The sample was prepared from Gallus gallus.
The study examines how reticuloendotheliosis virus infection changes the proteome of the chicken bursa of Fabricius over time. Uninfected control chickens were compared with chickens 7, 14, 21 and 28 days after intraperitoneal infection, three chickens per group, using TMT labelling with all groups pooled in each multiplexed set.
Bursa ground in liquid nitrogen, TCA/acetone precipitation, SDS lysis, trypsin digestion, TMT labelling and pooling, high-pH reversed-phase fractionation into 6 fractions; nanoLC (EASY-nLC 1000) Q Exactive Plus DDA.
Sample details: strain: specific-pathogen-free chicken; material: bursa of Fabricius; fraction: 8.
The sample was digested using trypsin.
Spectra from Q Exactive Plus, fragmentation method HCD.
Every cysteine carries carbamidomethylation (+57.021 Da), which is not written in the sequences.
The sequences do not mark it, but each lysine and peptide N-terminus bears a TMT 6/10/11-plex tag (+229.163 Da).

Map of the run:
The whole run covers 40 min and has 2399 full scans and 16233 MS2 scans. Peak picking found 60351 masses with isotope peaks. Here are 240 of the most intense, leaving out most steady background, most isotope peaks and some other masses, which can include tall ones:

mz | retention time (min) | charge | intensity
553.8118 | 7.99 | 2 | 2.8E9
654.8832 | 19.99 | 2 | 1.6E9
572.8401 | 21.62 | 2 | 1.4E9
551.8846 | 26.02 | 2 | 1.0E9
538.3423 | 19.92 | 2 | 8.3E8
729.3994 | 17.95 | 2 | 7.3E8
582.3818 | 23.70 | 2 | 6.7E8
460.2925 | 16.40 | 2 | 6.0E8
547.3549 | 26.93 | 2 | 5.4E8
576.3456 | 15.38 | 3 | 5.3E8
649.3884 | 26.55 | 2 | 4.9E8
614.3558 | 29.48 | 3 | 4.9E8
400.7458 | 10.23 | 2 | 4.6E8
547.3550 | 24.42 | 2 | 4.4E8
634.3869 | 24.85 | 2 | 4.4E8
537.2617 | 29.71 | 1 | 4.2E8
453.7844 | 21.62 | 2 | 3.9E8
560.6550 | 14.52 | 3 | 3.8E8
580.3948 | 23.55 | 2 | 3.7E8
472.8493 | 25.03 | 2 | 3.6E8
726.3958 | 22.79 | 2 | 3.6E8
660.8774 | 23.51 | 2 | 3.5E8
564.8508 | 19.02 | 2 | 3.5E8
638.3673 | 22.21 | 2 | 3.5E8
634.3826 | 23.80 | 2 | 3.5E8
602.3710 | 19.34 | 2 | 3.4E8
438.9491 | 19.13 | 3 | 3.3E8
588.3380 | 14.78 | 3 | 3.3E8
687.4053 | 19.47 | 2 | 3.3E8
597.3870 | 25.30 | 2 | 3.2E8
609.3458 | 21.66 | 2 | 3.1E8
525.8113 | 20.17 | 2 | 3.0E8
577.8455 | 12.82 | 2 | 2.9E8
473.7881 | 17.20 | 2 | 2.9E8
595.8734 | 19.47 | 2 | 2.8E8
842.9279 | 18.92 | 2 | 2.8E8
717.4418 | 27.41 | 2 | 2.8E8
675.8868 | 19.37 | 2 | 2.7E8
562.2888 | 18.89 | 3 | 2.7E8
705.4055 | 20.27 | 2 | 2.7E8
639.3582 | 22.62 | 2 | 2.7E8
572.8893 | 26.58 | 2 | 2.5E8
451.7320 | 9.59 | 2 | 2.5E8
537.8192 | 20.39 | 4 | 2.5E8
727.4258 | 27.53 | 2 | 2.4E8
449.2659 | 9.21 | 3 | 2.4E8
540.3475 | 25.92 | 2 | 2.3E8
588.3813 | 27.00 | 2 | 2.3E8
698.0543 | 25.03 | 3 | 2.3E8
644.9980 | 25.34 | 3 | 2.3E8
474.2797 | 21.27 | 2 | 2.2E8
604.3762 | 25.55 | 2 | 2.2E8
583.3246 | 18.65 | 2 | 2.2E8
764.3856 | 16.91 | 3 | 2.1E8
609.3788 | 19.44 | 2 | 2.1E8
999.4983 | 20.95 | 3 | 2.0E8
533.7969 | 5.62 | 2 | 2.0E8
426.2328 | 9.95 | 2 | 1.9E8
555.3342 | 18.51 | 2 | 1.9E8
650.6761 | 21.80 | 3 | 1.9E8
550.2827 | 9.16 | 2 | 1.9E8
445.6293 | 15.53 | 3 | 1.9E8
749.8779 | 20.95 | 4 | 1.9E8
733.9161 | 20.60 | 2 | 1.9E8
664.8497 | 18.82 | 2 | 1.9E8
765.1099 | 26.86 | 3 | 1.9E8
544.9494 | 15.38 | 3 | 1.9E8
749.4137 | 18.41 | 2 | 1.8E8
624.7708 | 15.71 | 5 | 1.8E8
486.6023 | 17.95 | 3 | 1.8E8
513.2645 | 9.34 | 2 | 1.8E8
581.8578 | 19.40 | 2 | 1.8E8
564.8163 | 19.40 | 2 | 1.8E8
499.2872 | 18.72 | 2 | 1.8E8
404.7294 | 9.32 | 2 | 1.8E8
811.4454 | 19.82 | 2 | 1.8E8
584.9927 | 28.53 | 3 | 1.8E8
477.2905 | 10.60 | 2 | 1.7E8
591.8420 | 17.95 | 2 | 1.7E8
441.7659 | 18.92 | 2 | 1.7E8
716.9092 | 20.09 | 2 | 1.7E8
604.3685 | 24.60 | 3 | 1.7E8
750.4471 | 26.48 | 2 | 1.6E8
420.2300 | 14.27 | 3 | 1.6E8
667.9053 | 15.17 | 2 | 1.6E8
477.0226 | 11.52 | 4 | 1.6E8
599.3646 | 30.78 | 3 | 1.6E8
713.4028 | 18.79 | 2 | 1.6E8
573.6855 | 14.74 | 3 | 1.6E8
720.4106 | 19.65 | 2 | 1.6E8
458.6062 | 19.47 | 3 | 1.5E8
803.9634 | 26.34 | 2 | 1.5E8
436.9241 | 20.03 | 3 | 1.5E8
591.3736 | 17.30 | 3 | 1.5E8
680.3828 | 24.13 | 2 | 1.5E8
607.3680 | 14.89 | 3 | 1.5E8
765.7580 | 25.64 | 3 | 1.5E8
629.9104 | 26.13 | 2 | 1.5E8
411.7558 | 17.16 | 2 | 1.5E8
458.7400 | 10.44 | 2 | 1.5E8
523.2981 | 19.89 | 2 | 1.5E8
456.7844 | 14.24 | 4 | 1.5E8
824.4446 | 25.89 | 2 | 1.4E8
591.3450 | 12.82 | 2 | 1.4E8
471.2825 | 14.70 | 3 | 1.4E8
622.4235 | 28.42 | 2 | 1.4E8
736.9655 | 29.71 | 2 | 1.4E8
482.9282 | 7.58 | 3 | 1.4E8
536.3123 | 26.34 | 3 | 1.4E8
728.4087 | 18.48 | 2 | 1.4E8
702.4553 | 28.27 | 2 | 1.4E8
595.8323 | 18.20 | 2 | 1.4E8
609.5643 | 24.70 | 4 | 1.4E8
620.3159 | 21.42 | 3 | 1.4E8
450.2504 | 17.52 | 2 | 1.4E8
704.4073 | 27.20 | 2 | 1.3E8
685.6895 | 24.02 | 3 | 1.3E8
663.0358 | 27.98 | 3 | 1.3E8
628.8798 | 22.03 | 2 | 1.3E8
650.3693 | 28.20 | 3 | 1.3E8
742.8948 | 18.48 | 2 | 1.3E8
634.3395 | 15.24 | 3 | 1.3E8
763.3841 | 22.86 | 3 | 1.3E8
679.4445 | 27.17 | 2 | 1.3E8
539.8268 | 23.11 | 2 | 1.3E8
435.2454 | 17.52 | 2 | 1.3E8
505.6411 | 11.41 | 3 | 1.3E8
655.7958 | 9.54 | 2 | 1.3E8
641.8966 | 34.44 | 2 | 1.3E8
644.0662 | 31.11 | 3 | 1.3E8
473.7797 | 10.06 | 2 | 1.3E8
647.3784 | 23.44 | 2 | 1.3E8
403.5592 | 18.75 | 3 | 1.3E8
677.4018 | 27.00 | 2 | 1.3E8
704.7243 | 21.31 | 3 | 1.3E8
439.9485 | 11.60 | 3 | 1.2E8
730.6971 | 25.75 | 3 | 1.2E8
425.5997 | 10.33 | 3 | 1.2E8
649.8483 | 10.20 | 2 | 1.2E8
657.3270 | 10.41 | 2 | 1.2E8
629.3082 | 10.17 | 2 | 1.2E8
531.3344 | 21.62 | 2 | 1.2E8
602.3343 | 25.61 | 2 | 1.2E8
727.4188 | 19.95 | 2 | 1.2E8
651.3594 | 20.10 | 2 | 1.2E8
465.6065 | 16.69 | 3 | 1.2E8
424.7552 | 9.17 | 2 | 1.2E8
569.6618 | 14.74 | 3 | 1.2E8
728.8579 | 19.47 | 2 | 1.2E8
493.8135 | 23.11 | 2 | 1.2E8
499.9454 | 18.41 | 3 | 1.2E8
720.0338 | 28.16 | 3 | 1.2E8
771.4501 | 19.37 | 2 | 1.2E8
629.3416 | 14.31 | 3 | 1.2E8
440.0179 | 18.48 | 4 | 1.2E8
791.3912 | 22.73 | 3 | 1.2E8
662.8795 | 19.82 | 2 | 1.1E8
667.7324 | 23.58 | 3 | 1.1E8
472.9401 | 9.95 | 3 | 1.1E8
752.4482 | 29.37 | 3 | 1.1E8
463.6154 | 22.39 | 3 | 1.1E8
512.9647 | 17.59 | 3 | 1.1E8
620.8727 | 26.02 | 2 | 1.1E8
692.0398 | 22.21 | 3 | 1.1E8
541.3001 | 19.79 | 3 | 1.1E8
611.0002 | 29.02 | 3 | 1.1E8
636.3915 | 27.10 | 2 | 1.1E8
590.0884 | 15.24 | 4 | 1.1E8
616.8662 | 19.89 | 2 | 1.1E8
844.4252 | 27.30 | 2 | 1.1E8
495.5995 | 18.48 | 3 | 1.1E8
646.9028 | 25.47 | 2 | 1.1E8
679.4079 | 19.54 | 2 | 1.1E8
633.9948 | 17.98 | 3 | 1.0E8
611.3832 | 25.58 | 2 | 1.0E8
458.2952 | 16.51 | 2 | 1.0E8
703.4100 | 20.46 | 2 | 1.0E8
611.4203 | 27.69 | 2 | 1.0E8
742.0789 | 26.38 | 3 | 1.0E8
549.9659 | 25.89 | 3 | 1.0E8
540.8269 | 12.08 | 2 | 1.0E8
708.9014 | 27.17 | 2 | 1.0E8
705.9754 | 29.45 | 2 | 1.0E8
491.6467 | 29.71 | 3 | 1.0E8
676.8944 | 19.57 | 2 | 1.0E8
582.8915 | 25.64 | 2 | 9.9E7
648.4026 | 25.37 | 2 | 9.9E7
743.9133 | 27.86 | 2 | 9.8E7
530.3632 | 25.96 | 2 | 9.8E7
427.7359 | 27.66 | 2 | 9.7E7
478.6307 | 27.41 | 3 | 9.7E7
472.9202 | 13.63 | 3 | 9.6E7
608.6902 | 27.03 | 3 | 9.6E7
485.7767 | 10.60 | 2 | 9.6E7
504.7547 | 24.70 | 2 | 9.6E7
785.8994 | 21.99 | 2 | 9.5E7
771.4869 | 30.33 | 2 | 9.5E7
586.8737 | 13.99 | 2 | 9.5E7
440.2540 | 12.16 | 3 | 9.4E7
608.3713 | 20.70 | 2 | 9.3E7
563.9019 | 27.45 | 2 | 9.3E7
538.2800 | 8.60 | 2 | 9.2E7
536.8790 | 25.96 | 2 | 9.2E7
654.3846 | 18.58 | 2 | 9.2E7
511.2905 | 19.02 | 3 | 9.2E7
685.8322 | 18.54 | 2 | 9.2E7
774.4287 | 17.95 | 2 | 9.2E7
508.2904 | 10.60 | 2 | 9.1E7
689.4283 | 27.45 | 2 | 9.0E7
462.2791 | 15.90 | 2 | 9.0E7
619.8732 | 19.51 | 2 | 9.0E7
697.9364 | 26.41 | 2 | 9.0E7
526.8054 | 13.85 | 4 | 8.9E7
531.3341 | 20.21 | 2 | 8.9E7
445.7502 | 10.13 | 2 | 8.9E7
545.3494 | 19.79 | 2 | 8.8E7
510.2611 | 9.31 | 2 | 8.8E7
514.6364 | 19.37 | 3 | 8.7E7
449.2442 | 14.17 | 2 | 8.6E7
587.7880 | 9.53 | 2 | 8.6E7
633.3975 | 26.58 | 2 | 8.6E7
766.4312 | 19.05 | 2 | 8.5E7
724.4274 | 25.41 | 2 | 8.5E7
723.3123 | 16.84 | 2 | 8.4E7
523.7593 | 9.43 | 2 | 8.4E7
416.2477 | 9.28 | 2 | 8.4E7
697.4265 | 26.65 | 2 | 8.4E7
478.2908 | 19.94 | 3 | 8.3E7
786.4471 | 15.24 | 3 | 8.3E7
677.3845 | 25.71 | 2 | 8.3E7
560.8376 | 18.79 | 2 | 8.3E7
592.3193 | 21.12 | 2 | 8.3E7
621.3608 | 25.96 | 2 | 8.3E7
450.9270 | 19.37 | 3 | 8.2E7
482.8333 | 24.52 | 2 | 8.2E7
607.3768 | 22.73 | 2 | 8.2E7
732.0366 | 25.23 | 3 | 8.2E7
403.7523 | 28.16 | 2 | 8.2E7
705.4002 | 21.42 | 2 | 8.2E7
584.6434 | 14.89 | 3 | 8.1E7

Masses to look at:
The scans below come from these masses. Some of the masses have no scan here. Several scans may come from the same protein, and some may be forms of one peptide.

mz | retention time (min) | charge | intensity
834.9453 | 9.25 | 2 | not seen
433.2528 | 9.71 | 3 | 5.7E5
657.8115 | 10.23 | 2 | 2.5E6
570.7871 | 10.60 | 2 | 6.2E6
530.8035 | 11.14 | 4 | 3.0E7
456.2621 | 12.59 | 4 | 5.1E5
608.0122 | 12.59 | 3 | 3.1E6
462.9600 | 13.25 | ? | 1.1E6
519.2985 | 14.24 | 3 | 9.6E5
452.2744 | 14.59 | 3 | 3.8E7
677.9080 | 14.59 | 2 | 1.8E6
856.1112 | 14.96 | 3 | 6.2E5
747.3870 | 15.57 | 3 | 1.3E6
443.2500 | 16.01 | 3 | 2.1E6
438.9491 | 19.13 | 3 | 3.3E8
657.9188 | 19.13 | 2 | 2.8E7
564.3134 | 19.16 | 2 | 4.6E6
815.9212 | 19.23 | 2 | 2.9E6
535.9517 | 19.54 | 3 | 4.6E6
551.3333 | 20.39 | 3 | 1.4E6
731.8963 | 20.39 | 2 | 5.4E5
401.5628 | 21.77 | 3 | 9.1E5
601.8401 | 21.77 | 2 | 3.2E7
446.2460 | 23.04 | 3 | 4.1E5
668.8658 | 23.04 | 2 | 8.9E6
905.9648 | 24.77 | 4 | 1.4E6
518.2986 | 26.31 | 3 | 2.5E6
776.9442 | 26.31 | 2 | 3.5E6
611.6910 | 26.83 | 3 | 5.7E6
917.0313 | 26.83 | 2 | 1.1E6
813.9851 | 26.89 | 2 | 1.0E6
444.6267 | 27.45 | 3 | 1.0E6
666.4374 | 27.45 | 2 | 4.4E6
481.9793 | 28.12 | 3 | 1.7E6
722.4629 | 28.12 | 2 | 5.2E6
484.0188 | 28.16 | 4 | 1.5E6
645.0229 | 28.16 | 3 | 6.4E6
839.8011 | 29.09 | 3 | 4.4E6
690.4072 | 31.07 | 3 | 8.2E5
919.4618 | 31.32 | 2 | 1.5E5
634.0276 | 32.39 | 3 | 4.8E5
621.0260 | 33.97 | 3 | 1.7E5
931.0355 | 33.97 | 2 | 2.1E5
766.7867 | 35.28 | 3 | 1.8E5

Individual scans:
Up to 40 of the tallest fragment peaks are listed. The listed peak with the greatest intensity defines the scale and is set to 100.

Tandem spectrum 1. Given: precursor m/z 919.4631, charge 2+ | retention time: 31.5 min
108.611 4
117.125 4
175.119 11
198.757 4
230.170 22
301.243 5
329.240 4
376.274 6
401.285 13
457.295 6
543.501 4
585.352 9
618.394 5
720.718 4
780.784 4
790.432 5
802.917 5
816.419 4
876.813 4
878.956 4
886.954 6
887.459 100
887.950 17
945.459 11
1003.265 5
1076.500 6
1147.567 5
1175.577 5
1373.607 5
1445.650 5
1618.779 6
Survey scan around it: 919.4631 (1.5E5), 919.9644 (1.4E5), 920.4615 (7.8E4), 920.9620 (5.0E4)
Rank 1: VQQACEMVM(+15.99)DILR
Reliability: fairly high
Protein: Far upstream element-binding protein 2 (KHSRP, Q8UVD9)
What each peak is: 175.119 (y1), 401.285 (y3), 329.240 (b1), 457.295 (b2), 585.352 (b3), 816.419 (b5), 945.459 (b6), 1076.500 (b7), 1175.577 (b8), 301.243 (a1), 1147.567 (a8), 887.459 (precursor-64^2), 230.170 (tag ion)

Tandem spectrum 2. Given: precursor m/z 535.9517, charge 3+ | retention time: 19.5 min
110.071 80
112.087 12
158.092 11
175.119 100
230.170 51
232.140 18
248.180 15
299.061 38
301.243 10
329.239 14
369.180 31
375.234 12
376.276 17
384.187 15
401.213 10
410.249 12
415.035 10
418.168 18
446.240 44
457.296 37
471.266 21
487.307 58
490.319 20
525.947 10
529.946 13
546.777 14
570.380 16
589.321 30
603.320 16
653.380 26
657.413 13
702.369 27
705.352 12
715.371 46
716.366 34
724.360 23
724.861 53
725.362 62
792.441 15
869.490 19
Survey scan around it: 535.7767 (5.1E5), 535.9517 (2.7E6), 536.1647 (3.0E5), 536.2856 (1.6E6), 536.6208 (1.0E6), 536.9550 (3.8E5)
Rank 1: VQISPDSGGLPER, carrying a sodium ion in place of a proton (+21.982 Da) at an undetermined site
Reliability: fairly high
Protein: Far upstream element-binding protein 2 (KHSRP, Q8UVD9)
What each peak is: 175.119 (y1), 401.213 (y3), 715.371 (y7), 329.239 (b1), 457.296 (b2), 570.380 (b3), 657.413 (b4), 158.092 (y1-17), 384.187 (y3-17), 301.243 (a1), 529.946 (precursor-18^3), 112.087 (Imm-R-17), 230.170 (tag ion)

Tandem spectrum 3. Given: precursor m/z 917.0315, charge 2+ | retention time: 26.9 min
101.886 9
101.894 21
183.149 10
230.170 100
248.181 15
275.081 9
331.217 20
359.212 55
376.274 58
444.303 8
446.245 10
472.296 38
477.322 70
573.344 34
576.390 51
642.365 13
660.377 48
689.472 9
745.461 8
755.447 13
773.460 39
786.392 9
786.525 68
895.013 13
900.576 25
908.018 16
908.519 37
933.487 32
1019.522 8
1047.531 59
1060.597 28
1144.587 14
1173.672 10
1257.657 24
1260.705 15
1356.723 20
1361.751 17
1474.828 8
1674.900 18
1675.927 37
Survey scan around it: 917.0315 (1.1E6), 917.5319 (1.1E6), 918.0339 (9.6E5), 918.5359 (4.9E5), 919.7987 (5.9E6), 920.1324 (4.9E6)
Rank 1: ELTSICNPIVTK
Reliability: high
Protein: Heat shock 70 kDa protein 4 (HSPA4, A0A1D5PPF8)
What each peak is: 376.274 (y1), 477.322 (y2), 576.390 (y3), 689.472 (y4), 786.525 (y5), 900.576 (y6), 1060.597 (y7), 1173.672 (y8), 1260.705 (y9), 1361.751 (y10), 1474.828 (y11), 359.212 (b1), 472.296 (b2), 573.344 (b3), 660.377 (b4), 773.460 (b5), 933.487 (b6), 1047.531 (b7), 1144.587 (b8), 1257.657 (b9), 1356.723 (b10), 642.365 (b4-18), 755.447 (b5-18), 331.217 (a1), 444.303 (a2), 745.461 (a5), 908.018 (precursor-18^2), 908.519 (precursor-17^2), 275.081 (internal-CN), 230.170 (tag ion)

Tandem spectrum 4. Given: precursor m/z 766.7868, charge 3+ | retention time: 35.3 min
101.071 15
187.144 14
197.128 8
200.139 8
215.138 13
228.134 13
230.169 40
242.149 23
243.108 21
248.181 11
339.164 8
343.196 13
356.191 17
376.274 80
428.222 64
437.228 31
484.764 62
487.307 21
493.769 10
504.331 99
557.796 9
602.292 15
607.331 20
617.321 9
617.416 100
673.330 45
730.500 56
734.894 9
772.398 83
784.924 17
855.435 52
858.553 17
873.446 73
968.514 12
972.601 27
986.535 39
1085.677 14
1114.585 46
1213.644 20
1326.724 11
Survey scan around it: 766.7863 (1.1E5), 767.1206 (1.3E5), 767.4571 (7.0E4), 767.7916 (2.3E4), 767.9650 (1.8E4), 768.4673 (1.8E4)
Rank 1: ENEAVTIQVLNQLIQK
Reliability: high
Protein: Vacuolar protein sorting-associated protein 35 (VPS35, A0A8V0ZWE2)
What each peak is: 376.274 (y1), 504.331 (y2), 617.416 (y3), 730.500 (y4), 858.553 (y5), 972.601 (y6), 1085.677 (y7), 602.292 (b3), 673.330 (b4), 772.398 (b5), 873.446 (b6), 986.535 (b7), 1114.585 (b8), 1213.644 (b9), 1326.724 (b10), 487.307 (y2-17), 855.435 (b6-18), 968.514 (b7-18), 187.144 (internal-TI-28), 197.128 (internal-TI-18), 200.139 (internal-QV-28), 215.138 (internal-TI), 228.134 (internal-QV), 242.149 (internal-IQ), 243.108 (internal-NQ), 343.196 (internal-TIQ), 356.191 (internal-LNQ), 101.071 (Imm-Q), 230.169 (tag ion)

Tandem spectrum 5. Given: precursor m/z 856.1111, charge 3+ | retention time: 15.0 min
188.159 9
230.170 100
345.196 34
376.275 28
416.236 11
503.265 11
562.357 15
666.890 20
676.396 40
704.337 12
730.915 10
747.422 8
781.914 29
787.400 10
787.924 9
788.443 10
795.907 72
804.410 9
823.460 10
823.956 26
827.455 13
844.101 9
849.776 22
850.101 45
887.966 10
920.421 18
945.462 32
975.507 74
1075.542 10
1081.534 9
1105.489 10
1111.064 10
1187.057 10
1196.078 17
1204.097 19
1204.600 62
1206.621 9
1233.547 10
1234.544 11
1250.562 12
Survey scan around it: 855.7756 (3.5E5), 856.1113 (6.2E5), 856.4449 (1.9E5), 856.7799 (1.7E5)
Rank 1: DASSNSEANQKPSDNWK at M+1
Reliability: high
Protein: Enhanced level of genomic instability gene 1 (ATAD5, G1UCX5)
What each peak is: 376.275 (y1), 562.357 (y2), 676.396 (y3), 975.507 (y6), 666.890 (y7^2), 730.915 (y8^2), 787.924 (y9^2), 823.460 (y10^2), 1075.542 (y15^2), 1111.064 (y16^2), 345.196 (b1), 416.236 (b2), 503.265 (b3), 704.337 (b5), 920.421 (b7), 1105.489 (b9), 1233.547 (b10), 795.907 (b11^2), 887.966 (b13^2), 945.462 (b14^2), 787.400 (b11-17^2), 849.776 (precursor-18^3), 850.101 (precursor-17^3), 230.170 (tag ion), 823.956 (y10^2+i), 1234.544 (b10+i)

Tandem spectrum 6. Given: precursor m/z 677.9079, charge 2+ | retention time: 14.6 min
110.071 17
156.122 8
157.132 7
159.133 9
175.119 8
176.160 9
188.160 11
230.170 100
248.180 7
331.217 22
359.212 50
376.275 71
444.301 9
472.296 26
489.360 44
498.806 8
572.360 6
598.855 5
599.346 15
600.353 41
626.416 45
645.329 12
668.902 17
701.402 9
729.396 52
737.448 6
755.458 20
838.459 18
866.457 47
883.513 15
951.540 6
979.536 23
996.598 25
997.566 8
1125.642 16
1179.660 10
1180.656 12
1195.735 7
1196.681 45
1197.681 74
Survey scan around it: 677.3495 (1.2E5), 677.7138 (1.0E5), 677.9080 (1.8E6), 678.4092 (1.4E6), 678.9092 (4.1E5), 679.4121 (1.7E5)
Rank 1: ELQEHLK
Reliability: high
Protein: Nuclear pore complex protein Nup155 (NUP155, F1NPS0)
What each peak is: 376.275 (y1), 489.360 (y2), 626.416 (y3), 755.458 (y4), 883.513 (y5), 996.598 (y6), 498.806 (y6^2), 359.212 (b1), 472.296 (b2), 600.353 (b3), 729.396 (b4), 866.457 (b5), 979.536 (b6), 737.448 (y4-18), 331.217 (a1), 444.301 (a2), 572.360 (a3), 701.402 (a4), 838.459 (a5), 951.540 (a6), 668.902 (precursor-18^2), 110.071 (Imm-H), 230.170 (tag ion)

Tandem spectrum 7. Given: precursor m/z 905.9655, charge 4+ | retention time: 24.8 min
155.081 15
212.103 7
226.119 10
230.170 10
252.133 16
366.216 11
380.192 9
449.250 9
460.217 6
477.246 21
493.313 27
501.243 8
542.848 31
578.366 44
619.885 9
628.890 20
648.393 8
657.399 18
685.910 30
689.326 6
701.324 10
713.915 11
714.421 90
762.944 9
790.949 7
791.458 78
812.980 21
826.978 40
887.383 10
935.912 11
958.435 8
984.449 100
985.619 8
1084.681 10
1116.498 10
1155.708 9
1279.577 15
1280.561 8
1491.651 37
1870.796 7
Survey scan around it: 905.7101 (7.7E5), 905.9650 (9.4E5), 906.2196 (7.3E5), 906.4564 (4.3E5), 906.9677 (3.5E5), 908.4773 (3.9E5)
Rank 1: KQAAQVATGGGPGAPPGPQPDYSAAWAEYYR at M+1
Reliability: high
Protein: Far upstream element-binding protein 2 (KHSRP, Q8UVD9)
What each peak is: 501.243 (y3), 701.324 (y5), 958.435 (y7), 1116.498 (y9), 1279.577 (y10), 1491.651 (y12), 887.383 (y15^2), 935.912 (y16^2), 984.449 (y17^2), 985.619 (b5), 493.313 (b5^2), 1084.681 (b6), 542.848 (b6^2), 1155.708 (b7), 578.366 (b7^2), 628.890 (b8^2), 657.399 (b9^2), 685.910 (b10^2), 714.421 (b11^2), 762.944 (b12^2), 791.458 (b13^2), 826.978 (b14^2), 619.885 (b8-18^2), 648.393 (b9-18^2), 155.081 (internal-GP), 212.103 (internal-GGP), 226.119 (internal-PQ), 252.133 (internal-PPG), 380.192 (internal-PGPQ), 477.246 (internal-PPGPQ), 230.170 (tag ion)

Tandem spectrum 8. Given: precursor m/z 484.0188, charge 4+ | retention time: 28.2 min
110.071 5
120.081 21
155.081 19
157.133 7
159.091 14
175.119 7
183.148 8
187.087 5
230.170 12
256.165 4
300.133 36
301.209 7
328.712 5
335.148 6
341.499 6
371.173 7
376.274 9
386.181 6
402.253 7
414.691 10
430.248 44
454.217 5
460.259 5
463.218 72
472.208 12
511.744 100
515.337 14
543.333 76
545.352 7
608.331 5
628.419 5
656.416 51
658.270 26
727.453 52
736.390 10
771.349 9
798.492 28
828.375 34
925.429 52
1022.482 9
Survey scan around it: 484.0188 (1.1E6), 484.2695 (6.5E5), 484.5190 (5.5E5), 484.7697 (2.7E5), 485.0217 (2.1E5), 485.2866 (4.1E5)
Rank 1: AELLAALPPGLGEHCR
Reliability: high
Protein: UDP-N-acetylglucosamine pyrophosphorylase 1 like 1 (UAP1L1, A0A8V1AFW1)
What each peak is: 175.119 (y1), 335.148 (y2), 472.208 (y3), 658.270 (y5), 771.349 (y6), 386.181 (y6^2), 828.375 (y7), 414.691 (y7^2), 925.429 (y8), 463.218 (y8^2), 1022.482 (y9), 511.744 (y9^2), 341.499 (y9^3), 301.209 (b1), 430.248 (b2), 543.333 (b3), 656.416 (b4), 727.453 (b5), 798.492 (b6), 454.217 (y8-18^2), 402.253 (a2), 515.337 (a3), 628.419 (a4), 155.081 (internal-PG), 256.165 (internal-LAA), 110.071 (Imm-H), 230.170 (tag ion)

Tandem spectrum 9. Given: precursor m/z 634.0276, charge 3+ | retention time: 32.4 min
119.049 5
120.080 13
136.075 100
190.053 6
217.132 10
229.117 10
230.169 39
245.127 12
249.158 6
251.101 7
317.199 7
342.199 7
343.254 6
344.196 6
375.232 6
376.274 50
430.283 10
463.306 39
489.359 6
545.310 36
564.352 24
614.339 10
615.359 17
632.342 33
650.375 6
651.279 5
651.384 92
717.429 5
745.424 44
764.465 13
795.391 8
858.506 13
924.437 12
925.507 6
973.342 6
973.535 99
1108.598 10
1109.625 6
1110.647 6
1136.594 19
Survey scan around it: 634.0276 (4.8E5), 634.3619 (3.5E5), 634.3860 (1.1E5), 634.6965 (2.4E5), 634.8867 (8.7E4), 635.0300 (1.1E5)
Rank 1: SIN(+0.98)SILDYISTSK
Reliability: high
Protein: COP9 signalosome complex subunit 2 (COPS2, E1C3U6)
What each peak is: 376.274 (y1), 463.306 (y2), 564.352 (y3), 651.384 (y4), 764.465 (y5), 317.199 (b1), 430.283 (b2), 545.310 (b3), 632.342 (b4), 745.424 (b5), 858.506 (b6), 973.535 (b7), 1136.594 (b8), 614.339 (b4-18), 717.429 (a5), 1108.598 (a8), 229.117 (internal-IN(+0.98)), 342.199 (internal-ILD), 136.075 (Imm-Y), 230.169 (tag ion)

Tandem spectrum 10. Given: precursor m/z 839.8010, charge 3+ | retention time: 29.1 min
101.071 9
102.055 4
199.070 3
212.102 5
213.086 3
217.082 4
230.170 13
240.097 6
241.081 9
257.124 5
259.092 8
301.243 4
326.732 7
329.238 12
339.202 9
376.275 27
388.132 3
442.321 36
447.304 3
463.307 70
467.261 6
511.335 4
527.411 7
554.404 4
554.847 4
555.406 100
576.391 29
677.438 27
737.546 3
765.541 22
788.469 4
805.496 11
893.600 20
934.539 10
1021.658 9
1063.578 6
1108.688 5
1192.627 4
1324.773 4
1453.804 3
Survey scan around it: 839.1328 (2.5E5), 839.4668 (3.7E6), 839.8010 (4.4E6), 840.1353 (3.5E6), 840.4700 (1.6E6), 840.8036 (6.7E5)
Rank 1: unknown

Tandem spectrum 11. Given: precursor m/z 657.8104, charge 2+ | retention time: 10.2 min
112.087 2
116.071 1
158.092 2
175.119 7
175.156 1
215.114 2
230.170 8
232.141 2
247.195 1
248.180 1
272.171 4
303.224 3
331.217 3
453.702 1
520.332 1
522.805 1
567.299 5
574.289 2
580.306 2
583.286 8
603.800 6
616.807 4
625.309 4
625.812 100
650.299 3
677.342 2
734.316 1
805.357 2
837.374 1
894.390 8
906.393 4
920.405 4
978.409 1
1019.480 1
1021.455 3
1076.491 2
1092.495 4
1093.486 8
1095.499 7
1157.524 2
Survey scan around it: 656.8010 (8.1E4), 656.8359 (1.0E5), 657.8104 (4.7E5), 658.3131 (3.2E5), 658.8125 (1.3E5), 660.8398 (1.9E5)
Rank 1: TM(+15.99)CCATIGR
Reliability: fairly high
Protein: Fibrillin 2 (A0A8V1AHK9)
What each peak is: 175.119 (y1), 232.141 (y2), 677.342 (y6), 837.374 (y7), 331.217 (b1), 158.092 (y1-17), 215.114 (y2-17), 920.405 (y8-64), 574.289 (b3-64), 734.316 (b4-64), 805.357 (b5-64), 1019.480 (b7-64), 303.224 (a1), 625.812 (precursor-64^2), 112.087 (Imm-R-17), 230.170 (tag ion)

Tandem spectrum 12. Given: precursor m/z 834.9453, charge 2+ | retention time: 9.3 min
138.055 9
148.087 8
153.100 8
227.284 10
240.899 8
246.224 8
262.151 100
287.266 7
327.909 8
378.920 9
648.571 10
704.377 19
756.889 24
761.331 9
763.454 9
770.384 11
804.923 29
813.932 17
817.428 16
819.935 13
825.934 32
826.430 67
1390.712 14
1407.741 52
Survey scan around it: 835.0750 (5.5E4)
Rank 1: unknown

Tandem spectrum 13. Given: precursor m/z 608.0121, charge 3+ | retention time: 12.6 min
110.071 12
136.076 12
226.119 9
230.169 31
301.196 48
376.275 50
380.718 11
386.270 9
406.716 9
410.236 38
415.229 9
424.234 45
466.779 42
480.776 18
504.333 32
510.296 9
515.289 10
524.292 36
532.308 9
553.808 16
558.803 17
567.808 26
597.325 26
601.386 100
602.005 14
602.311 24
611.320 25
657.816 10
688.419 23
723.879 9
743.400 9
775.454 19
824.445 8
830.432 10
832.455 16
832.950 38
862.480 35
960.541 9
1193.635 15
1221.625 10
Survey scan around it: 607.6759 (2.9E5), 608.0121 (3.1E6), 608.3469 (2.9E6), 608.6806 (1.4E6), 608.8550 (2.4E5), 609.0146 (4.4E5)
Rank 1: RYPNSISSSPQK
Reliability: high
Protein: Ubiquitin associated protein 2 like (UBAP2L, H9L3J8)
What each peak is: 376.275 (y1), 504.333 (y2), 601.386 (y3), 301.196 (y3^2), 688.419 (y4), 775.454 (y5), 862.480 (y6), 386.270 (b1), 380.718 (b4^2), 424.234 (b5^2), 960.541 (b6), 480.776 (b6^2), 524.292 (b7^2), 567.808 (b8^2), 611.320 (b9^2), 723.879 (b11^2), 532.308 (b2-17), 743.400 (b4-17), 830.432 (b5-17), 415.229 (b5-18^2), 515.289 (b7-18^2), 558.803 (b8-18^2), 602.005 (precursor-18^3), 226.119 (internal-PQ), 136.076 (Imm-Y), 230.169 (tag ion)

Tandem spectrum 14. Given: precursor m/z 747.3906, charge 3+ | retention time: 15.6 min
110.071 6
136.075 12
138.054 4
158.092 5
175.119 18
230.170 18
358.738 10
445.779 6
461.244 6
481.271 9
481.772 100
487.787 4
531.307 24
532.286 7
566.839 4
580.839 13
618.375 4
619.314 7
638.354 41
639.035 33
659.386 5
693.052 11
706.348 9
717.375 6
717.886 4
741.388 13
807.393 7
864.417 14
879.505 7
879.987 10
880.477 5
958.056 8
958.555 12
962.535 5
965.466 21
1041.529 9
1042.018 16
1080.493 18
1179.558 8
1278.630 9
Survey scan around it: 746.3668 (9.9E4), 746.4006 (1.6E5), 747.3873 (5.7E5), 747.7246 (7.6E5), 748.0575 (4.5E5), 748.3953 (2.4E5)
Rank 1: KEMDVVDTGTSSAGASAR
Reliability: high
Protein: DNA fragmentation factor subunit alpha (DFFA, A0A8V0YXQ9)
What each peak is: 175.119 (y1), 461.244 (y5), 532.286 (y6), 619.314 (y7), 706.348 (y8), 807.393 (y9), 864.417 (y10), 965.466 (y11), 1080.493 (y12), 1179.558 (y13), 1278.630 (y14), 358.738 (b2^2), 962.535 (b4), 481.772 (b4^2), 531.307 (b5^2), 580.839 (b6^2), 638.354 (b7^2), 158.092 (y1-17), 741.388 (precursor-18^3), 230.170 (tag ion)

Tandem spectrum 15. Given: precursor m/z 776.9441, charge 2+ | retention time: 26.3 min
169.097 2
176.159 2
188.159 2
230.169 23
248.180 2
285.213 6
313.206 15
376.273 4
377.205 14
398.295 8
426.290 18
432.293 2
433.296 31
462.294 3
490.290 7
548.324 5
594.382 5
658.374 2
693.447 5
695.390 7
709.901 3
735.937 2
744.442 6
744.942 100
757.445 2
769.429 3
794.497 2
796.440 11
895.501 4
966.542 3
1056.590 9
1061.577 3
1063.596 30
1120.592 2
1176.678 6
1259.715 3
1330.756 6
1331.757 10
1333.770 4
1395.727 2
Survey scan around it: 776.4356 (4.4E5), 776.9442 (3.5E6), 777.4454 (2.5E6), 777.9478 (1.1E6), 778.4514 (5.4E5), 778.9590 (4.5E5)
Rank 1: M(+15.99)LPAVTFDGK
Reliability: high
Protein: UDP-N-acetylglucosamine pyrophosphorylase 1 like 1 (UAP1L1, A0A8V1AFW1)
What each peak is: 376.273 (y1), 433.296 (y2), 548.324 (y3), 695.390 (y4), 796.440 (y5), 895.501 (y6), 966.542 (y7), 1063.596 (y8), 1176.678 (y9), 377.205 (b1), 490.290 (b2), 658.374 (b4), 757.445 (b5), 1120.592 (b8), 426.290 (b2-64), 594.382 (b4-64), 693.447 (b5-64), 794.497 (b6-64), 1056.590 (b8-64), 462.294 (a2), 744.942 (precursor-64^2), 230.169 (tag ion)

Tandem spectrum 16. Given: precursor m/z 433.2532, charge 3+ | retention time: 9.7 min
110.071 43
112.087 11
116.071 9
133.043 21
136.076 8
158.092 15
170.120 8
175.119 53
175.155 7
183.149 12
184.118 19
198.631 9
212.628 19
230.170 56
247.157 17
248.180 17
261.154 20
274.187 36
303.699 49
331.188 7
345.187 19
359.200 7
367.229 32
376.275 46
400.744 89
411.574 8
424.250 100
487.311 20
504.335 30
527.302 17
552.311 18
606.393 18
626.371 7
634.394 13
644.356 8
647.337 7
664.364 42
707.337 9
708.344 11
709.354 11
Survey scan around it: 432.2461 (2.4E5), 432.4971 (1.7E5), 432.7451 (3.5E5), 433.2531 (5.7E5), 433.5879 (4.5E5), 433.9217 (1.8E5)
Rank 1: HGPICQK
Reliability: high
Protein: Zinc finger C2HC domain-containing protein 1A (ZC2HC1A, A0A8V0XJ86)
What each peak is: 376.275 (y1), 504.335 (y2), 664.364 (y3), 367.229 (b1), 184.118 (b1^2), 424.250 (b2), 212.628 (b2^2), 261.154 (b3^2), 487.311 (y2-17), 647.337 (y3-17), 110.071 (Imm-H), 133.043 (Imm-C(cam)), 230.170 (tag ion)

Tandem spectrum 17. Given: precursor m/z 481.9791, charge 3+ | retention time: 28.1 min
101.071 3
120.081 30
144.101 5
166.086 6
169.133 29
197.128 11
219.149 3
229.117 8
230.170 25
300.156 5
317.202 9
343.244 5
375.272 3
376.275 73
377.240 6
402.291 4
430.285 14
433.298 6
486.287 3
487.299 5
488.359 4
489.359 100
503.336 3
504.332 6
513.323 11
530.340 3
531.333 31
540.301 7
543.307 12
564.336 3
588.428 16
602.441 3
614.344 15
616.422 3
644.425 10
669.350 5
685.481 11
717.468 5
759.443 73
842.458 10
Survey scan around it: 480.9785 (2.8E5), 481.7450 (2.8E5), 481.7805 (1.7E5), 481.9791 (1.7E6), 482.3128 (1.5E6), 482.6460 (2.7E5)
Rank 1: SLTLDPVIK
Reliability: high
Protein: Heat shock 70 kDa protein 4 (HSPA4, A0A1D5PPF8)
What each peak is: 376.275 (y1), 489.359 (y2), 588.428 (y3), 685.481 (y4), 343.244 (y4^2), 317.202 (b1), 430.285 (b2), 531.333 (b3), 759.443 (b5), 513.323 (b3-18), 402.291 (a2), 503.336 (a3), 169.133 (internal-PV-28), 197.128 (internal-PV), 229.117 (internal-LD), 230.170 (tag ion)
Probable second peptide in the scan: NAAGALDLLK (3+, m/z 481.97): 486.287 (b3), 543.307 (b4), 602.441 (y3), 614.344 (b5), 717.468 (y4), 842.458 (b7)

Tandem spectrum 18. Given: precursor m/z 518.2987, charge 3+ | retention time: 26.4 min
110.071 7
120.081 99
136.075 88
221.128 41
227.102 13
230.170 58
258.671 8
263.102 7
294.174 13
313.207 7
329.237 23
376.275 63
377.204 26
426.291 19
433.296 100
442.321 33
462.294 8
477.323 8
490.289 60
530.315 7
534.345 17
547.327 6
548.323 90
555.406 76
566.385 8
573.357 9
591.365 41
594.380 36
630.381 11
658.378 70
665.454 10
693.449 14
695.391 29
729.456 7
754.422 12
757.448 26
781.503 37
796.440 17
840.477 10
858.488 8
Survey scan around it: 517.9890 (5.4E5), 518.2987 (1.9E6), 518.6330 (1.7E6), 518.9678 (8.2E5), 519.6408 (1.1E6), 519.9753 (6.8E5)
Same neutral mass as scan 15, in a different charge state and at about the same time. Recurring here: that scan's b2, b4, b5, y1, y2, y3, y4 and y5.
Rank 1: M(+15.99)LPAVTFDGK
Reliability: high
Protein: UDP-N-acetylglucosamine pyrophosphorylase 1 like 1 (UAP1L1, A0A8V1AFW1)
What each peak is: 376.275 (y1), 433.296 (y2), 548.323 (y3), 695.391 (y4), 796.440 (y5), 377.204 (b1), 490.289 (b2), 658.378 (b4), 757.448 (b5), 858.488 (b6), 530.315 (y3-18), 426.291 (b2-64), 594.380 (b4-64), 693.449 (b5-64), 840.477 (b6-18), 462.294 (a2), 630.381 (a4), 729.456 (a5), 263.102 (internal-FD), 120.081 (Imm-F), 230.170 (tag ion)

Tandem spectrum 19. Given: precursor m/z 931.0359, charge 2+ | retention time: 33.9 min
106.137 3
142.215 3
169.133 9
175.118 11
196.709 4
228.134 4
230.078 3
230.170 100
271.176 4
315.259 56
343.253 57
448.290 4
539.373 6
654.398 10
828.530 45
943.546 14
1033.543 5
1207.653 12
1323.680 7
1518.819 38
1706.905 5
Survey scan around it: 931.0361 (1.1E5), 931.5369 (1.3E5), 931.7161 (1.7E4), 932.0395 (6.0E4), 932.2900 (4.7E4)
Rank 1: IPVDTYN(+0.98)NILTVLR
Reliability: fairly high
Protein: Vacuolar protein sorting-associated protein 35 (VPS35, A0A8V0ZWE2)
What each peak is: 175.118 (y1), 828.530 (y7), 943.546 (y8), 1207.653 (y10), 1518.819 (y13), 343.253 (b1), 539.373 (b3), 654.398 (b4), 1033.543 (b7), 271.176 (y2-17), 315.259 (a1), 228.134 (internal-NI), 230.078 (internal-N(+0.98)N), 230.170 (tag ion)

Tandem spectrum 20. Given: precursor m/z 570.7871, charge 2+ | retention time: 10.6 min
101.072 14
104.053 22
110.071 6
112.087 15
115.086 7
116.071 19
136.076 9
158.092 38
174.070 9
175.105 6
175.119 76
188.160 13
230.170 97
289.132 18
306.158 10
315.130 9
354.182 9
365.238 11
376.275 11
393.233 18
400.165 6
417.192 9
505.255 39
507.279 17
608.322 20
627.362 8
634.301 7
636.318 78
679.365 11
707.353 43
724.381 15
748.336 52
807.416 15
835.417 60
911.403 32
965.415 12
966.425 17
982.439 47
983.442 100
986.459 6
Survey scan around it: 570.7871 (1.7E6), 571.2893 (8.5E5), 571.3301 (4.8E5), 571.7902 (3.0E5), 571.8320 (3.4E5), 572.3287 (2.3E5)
Rank 1: YGGEAQMR
Reliability: high
Protein: Nuclear pore complex protein Nup155 (NUP155, F1NPS0)
What each peak is: 175.119 (y1), 306.158 (y2), 505.255 (y4), 634.301 (y5), 748.336 (y7), 393.233 (b1), 507.279 (b3), 636.318 (b4), 707.353 (b5), 835.417 (b6), 158.092 (y1-17), 289.132 (y2-17), 417.192 (y3-17), 365.238 (a1), 608.322 (a4), 679.365 (a5), 807.416 (a6), 315.130 (internal-GGEA), 101.072 (Imm-Q), 104.053 (Imm-M), 112.087 (Imm-R-17), 136.076 (Imm-Y), 230.170 (tag ion)

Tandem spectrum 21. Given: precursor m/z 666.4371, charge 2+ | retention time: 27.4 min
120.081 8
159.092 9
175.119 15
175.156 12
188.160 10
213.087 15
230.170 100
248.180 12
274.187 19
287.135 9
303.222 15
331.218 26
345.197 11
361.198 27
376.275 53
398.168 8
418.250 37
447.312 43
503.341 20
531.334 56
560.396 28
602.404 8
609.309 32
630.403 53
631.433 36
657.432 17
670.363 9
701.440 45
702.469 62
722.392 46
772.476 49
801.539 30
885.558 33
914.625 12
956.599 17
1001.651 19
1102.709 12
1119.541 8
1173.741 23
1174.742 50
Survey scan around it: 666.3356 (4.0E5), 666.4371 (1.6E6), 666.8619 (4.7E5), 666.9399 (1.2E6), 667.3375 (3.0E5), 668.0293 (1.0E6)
Rank 1: TSLVAALAK
Reliability: high
Protein: Midasin (MDN1, A0A8V0XG49)
What each peak is: 376.275 (y1), 447.312 (y2), 560.396 (y3), 631.433 (y4), 702.469 (y5), 801.539 (y6), 914.625 (y7), 1001.651 (y8), 331.218 (b1), 418.250 (b2), 531.334 (b3), 630.403 (b4), 701.440 (b5), 772.476 (b6), 885.558 (b7), 956.599 (b8), 303.222 (a1), 503.341 (a3), 602.404 (a4), 657.432 (precursor-18^2), 230.170 (tag ion)

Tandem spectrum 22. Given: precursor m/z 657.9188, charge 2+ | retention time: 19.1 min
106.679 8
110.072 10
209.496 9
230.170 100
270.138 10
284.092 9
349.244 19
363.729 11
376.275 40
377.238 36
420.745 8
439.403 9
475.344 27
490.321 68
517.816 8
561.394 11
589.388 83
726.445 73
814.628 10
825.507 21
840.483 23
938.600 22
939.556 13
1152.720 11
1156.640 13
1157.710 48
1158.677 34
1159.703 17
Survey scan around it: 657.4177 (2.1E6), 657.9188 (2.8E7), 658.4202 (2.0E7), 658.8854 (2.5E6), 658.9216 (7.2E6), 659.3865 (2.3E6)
Rank 1: FLVHNVK
Reliability: high
Protein: 60S ribosomal protein L32 (RPL32, A0A8V0Z2T8)
What each peak is: 376.275 (y1), 475.344 (y2), 825.507 (y5), 938.600 (y6), 377.238 (b1), 490.321 (b2), 589.388 (b3), 726.445 (b4), 363.729 (b4^2), 840.483 (b5), 420.745 (b5^2), 939.556 (b6), 349.244 (a1), 561.394 (a3), 110.072 (Imm-H), 230.170 (tag ion)

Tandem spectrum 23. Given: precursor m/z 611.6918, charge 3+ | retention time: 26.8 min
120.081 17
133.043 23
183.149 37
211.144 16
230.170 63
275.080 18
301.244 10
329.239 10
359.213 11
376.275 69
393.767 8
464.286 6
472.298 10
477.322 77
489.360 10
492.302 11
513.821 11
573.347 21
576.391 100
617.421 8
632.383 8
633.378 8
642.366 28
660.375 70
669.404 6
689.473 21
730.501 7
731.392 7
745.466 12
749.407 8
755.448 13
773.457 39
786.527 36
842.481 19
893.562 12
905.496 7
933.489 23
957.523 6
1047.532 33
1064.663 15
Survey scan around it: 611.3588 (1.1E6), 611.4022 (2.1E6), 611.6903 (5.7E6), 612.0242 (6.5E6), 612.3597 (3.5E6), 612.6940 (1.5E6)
The same neutral mass as scan 3, at another charge and at about the same time. The peaks in common include that scan's b5, b6, b7, y1, y2, y3, y4 and y5.
Rank 1: ELTSICNPIVTK
Reliability: high
Protein: Heat shock 70 kDa protein 4 (HSPA4, A0A1D5PPF8)
What each peak is: 376.275 (y1), 477.322 (y2), 576.391 (y3), 689.473 (y4), 786.527 (y5), 393.767 (y5^2), 359.213 (b1), 472.298 (b2), 573.347 (b3), 660.375 (b4), 773.457 (b5), 933.489 (b6), 1047.532 (b7), 642.366 (b4-18), 755.448 (b5-18), 632.383 (a4), 745.466 (a5), 905.496 (a6), 183.149 (internal-PI-28), 211.144 (internal-PI), 275.080 (internal-CN), 133.043 (Imm-C(cam)), 230.170 (tag ion)

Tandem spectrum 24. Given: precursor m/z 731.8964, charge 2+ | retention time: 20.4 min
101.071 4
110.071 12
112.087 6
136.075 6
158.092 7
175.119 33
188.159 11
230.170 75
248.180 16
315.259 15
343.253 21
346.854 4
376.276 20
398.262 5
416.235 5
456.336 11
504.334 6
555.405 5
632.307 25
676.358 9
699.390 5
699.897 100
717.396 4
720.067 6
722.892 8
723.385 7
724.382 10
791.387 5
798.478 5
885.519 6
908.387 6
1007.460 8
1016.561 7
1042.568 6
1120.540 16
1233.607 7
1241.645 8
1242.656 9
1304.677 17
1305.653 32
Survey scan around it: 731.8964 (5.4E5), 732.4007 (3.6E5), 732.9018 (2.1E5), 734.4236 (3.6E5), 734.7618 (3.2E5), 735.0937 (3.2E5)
Rank 1: LLVENSMQGSR
Reliability: high
Protein: Enhanced level of genomic instability gene 1 (ATAD5, G1UCX5)
What each peak is: 175.119 (y1), 908.387 (y8), 1007.460 (y9), 1120.540 (y10), 343.253 (b1), 456.336 (b2), 555.405 (b3), 885.519 (b6), 1016.561 (b7), 158.092 (y1-17), 315.259 (a1), 722.892 (precursor-18^2), 723.385 (precursor-17^2), 101.071 (Imm-Q), 112.087 (Imm-R-17), 230.170 (tag ion)

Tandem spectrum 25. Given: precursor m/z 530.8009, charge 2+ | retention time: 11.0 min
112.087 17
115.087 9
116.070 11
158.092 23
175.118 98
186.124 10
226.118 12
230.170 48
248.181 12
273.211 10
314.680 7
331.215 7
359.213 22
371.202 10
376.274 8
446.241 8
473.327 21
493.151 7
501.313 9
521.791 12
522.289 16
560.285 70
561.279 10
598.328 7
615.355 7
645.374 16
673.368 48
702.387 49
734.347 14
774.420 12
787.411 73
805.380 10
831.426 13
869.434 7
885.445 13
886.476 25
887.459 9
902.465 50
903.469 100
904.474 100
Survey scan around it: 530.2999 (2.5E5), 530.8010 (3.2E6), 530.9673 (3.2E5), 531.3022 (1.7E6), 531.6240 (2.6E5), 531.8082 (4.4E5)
Rank 1: ESNLNVR
Reliability: high
Protein: Enhanced level of genomic instability gene 1 (ATAD5, G1UCX5)
What each peak is: 175.118 (y1), 501.313 (y4), 615.355 (y5), 702.387 (y6), 359.213 (b1), 446.241 (b2), 560.285 (b3), 673.368 (b4), 787.411 (b5), 886.476 (b6), 158.092 (y1-17), 371.202 (y3-17), 598.328 (y5-17), 331.215 (a1), 645.374 (a4), 521.791 (precursor-18^2), 522.289 (precursor-17^2), 112.087 (Imm-R-17), 230.170 (tag ion)

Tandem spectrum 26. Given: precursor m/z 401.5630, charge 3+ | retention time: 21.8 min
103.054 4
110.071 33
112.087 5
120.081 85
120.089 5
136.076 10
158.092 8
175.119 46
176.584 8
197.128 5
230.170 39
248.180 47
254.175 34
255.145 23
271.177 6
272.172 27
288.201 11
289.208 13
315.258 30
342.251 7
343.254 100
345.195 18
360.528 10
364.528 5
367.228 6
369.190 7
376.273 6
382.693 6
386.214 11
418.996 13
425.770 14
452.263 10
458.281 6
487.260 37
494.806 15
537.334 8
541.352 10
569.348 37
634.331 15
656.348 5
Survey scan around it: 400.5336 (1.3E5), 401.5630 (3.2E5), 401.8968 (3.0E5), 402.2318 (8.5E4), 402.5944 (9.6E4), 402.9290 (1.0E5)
Rank 1: IPEFTNPR
Reliability: fairly high
Protein: Antithrombin-III (SERPINC1, A0A8V0YCY1)
What each peak is: 175.119 (y1), 272.172 (y2), 386.214 (y3), 487.260 (y4), 634.331 (y5), 343.254 (b1), 569.348 (b3), 158.092 (y1-17), 255.145 (y2-17), 369.190 (y3-17), 315.258 (a1), 541.352 (a3), 112.087 (Imm-R-17), 120.081 (Imm-F), 230.170 (tag ion)

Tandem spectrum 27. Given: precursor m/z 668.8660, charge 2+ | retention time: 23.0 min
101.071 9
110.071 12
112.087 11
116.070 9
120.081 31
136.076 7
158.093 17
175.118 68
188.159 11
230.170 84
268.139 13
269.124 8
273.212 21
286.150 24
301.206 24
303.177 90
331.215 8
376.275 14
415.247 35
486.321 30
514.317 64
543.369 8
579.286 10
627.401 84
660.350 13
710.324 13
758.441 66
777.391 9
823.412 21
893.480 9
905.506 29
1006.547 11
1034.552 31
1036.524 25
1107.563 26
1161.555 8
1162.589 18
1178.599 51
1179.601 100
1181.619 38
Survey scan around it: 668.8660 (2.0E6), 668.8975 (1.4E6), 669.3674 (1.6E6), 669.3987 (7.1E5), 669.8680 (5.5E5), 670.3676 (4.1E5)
Rank 1: ANVIMFEQR
Reliability: high
Protein: UDP-N-acetylglucosamine pyrophosphorylase 1 like 1 (UAP1L1, A0A8V1AFW1)
What each peak is: 175.118 (y1), 303.177 (y2), 579.286 (y4), 710.324 (y5), 823.412 (y6), 1036.524 (y8), 301.206 (b1), 415.247 (b2), 514.317 (b3), 627.401 (b4), 758.441 (b5), 905.506 (b6), 1034.552 (b7), 158.093 (y1-17), 286.150 (y2-17), 273.212 (a1), 486.321 (a3), 660.350 (precursor-17^2), 101.071 (Imm-Q), 112.087 (Imm-R-17), 120.081 (Imm-F), 230.170 (tag ion)

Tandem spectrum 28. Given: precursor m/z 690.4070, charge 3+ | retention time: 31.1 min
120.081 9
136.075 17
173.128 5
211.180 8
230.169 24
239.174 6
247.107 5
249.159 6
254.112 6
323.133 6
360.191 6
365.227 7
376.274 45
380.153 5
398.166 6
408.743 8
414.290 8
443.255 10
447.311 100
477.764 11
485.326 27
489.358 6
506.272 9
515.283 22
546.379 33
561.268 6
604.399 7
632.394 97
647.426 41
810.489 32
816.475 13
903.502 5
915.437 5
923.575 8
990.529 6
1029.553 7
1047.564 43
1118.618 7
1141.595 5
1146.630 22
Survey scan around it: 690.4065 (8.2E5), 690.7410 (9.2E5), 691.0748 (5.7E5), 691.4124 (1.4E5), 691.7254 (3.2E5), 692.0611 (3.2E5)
Rank 1: IAAFPSSSGVLYTVAK
Reliability: high
Protein: KASH domain-containing protein (A0A8V0XFG4)
What each peak is: 376.274 (y1), 447.311 (y2), 546.379 (y3), 647.426 (y4), 810.489 (y5), 923.575 (y6), 414.290 (b2), 485.326 (b3), 632.394 (b4), 816.475 (b6), 903.502 (b7), 1047.564 (b9), 1146.630 (b10), 1029.553 (b9-18), 604.399 (a4), 120.081 (Imm-F), 136.075 (Imm-Y), 230.169 (tag ion)

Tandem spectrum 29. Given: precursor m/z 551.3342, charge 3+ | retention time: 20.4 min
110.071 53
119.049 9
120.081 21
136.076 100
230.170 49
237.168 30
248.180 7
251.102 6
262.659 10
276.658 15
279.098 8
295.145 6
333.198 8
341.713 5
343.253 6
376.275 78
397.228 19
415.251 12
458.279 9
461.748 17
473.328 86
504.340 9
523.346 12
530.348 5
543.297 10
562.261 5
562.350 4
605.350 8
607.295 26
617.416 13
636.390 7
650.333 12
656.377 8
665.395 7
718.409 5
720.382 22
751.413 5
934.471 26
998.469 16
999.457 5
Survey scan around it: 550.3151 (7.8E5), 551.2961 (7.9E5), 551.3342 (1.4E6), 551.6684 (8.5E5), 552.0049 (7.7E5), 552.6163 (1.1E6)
Rank 1: NAHLQEILQK
Reliability: high
Protein: TUB like protein 3 (A0A8V0ZUG4)
What each peak is: 376.275 (y1), 504.340 (y2), 617.416 (y3), 415.251 (b2), 276.658 (b3^2), 665.395 (b4), 333.198 (b4^2), 397.228 (b5^2), 461.748 (b6^2), 110.071 (Imm-H), 230.170 (tag ion)

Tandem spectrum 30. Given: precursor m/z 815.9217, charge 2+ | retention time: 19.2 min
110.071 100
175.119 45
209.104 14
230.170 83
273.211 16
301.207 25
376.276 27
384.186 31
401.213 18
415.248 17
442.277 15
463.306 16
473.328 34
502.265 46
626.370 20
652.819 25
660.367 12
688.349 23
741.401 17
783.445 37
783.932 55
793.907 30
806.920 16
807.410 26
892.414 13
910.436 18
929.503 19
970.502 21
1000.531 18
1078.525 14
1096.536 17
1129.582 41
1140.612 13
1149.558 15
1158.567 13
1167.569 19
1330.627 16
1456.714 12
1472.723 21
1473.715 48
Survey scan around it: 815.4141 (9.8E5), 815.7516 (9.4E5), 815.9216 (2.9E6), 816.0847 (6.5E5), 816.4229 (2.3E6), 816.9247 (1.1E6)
Rank 1: ANSWQLAETPER
Reliability: high
Protein: DLG associated protein 4 (DLGAP4, A0A8V1A2K4)
What each peak is: 175.119 (y1), 401.213 (y3), 502.265 (y4), 1330.627 (y11), 301.207 (b1), 415.248 (b2), 688.349 (b4), 929.503 (b6), 1000.531 (b7), 1129.582 (b8), 1456.714 (b11), 384.186 (y3-17), 273.211 (a1), 660.367 (a4), 806.920 (precursor-18^2), 807.410 (precursor-17^2), 230.170 (tag ion)

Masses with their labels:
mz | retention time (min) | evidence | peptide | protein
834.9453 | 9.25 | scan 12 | unassigned | -
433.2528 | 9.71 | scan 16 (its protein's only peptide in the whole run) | HGPICQK | ZC2HC1A (rests on one peptide)
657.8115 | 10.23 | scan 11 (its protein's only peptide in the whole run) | TM(+15.99)CCATIGR | Fibrillin 2 (A0A8V1AHK9) (rests on one peptide)
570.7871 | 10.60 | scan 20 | YGGEAQMR | NUP155
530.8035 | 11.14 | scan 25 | ESNLNVR | ATAD5
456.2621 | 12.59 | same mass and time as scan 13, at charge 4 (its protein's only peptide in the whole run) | RYPNSISSSPQK | UBAP2L (rests on one peptide)
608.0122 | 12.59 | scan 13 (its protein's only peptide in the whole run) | RYPNSISSSPQK | UBAP2L (rests on one peptide)
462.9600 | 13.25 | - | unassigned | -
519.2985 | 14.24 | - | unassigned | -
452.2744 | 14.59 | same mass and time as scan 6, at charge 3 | ELQEHLK | NUP155
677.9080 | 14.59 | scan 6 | ELQEHLK | NUP155
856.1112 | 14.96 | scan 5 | DASSNSEANQKPSDNWK at M+1 | ATAD5
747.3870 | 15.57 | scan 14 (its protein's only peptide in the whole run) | KEMDVVDTGTSSAGASAR | DFFA (rests on one peptide)
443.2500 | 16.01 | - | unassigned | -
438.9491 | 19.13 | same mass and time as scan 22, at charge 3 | FLVHNVK | RPL32
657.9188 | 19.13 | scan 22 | FLVHNVK | RPL32
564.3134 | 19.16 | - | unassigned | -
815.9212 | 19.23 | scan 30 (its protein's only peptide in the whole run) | ANSWQLAETPER | DLGAP4 (rests on one peptide)
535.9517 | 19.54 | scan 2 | VQISPDSGGLPER + a sodium ion in place of a proton (+21.982 Da) (site open) | KHSRP
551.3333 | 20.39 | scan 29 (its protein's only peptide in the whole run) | NAHLQEILQK | TUB like protein 3 (A0A8V0ZUG4) (rests on one peptide)
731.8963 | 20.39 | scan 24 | LLVENSMQGSR | ATAD5
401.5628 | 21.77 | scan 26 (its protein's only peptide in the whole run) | IPEFTNPR | SERPINC1 (rests on one peptide)
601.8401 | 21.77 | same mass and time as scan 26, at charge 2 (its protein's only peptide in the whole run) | IPEFTNPR | SERPINC1 (rests on one peptide)
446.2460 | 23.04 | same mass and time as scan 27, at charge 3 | ANVIMFEQR | UAP1L1
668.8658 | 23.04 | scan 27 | ANVIMFEQR | UAP1L1
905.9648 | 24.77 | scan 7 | KQAAQVATGGGPGAPPGPQPDYSAAWAEYYR at M+1 | KHSRP
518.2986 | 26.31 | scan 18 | M(+15.99)LPAVTFDGK | UAP1L1
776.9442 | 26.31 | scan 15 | M(+15.99)LPAVTFDGK | UAP1L1
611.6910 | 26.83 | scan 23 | ELTSICNPIVTK | HSPA4
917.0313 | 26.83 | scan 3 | ELTSICNPIVTK | HSPA4
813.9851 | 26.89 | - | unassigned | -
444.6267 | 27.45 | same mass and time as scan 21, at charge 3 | TSLVAALAK | MDN1
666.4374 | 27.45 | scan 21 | TSLVAALAK | MDN1
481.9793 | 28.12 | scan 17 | SLTLDPVIK | HSPA4
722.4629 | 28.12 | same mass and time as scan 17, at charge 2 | SLTLDPVIK | HSPA4
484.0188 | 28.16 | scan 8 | AELLAALPPGLGEHCR | UAP1L1
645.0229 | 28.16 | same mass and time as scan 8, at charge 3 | AELLAALPPGLGEHCR | UAP1L1
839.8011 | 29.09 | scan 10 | unassigned | -
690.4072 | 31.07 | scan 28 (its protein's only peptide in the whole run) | IAAFPSSSGVLYTVAK | KASH domain-containing protein (A0A8V0XFG4) (rests on one peptide)
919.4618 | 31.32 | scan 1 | VQQACEMVM(+15.99)DILR | KHSRP
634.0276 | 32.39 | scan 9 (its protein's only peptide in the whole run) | SIN(+0.98)SILDYISTSK | COPS2 (rests on one peptide)
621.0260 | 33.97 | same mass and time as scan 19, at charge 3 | IPVDTYN(+0.98)NILTVLR | VPS35
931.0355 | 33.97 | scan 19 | IPVDTYN(+0.98)NILTVLR | VPS35
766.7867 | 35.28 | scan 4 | ENEAVTIQVLNQLIQK | VPS35

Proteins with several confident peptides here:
- Scans 1, 2 and 7: 3 peptides of Far upstream element-binding protein 2 (KHSRP, Q8UVD9). These scans cover residues 242-254, 355-367 and 712-742 of its 769 residues.
- Scans 3, 17 and 23: 2 peptides of Heat shock 70 kDa protein 4 (HSPA4, A0A1D5PPF8). These scans cover residues 756-764 and 774-785 of its 840 residues.
- Scans 4 and 19: 2 peptides of Vacuolar protein sorting-associated protein 35 (VPS35, A0A8V0ZWE2). These scans cover residues 404-417 and 734-749 of its 799 residues.
- Scans 5, 24 and 25: 3 peptides of Enhanced level of genomic instability gene 1 (ATAD5, G1UCX5). These scans cover residues 530-536 and 928-955 of its 1816 residues.
- Scans 6 and 20: 2 peptides of Nuclear pore complex protein Nup155 (NUP155, F1NPS0). These scans cover residues 569-576 and 812-818 of its 1388 residues.
- Scans 8, 15, 18 and 27: 3 peptides of UDP-N-acetylglucosamine pyrophosphorylase 1 like 1 (UAP1L1, A0A8V1AFW1). These scans cover residues 32-47 and 187-205 of its 501 residues.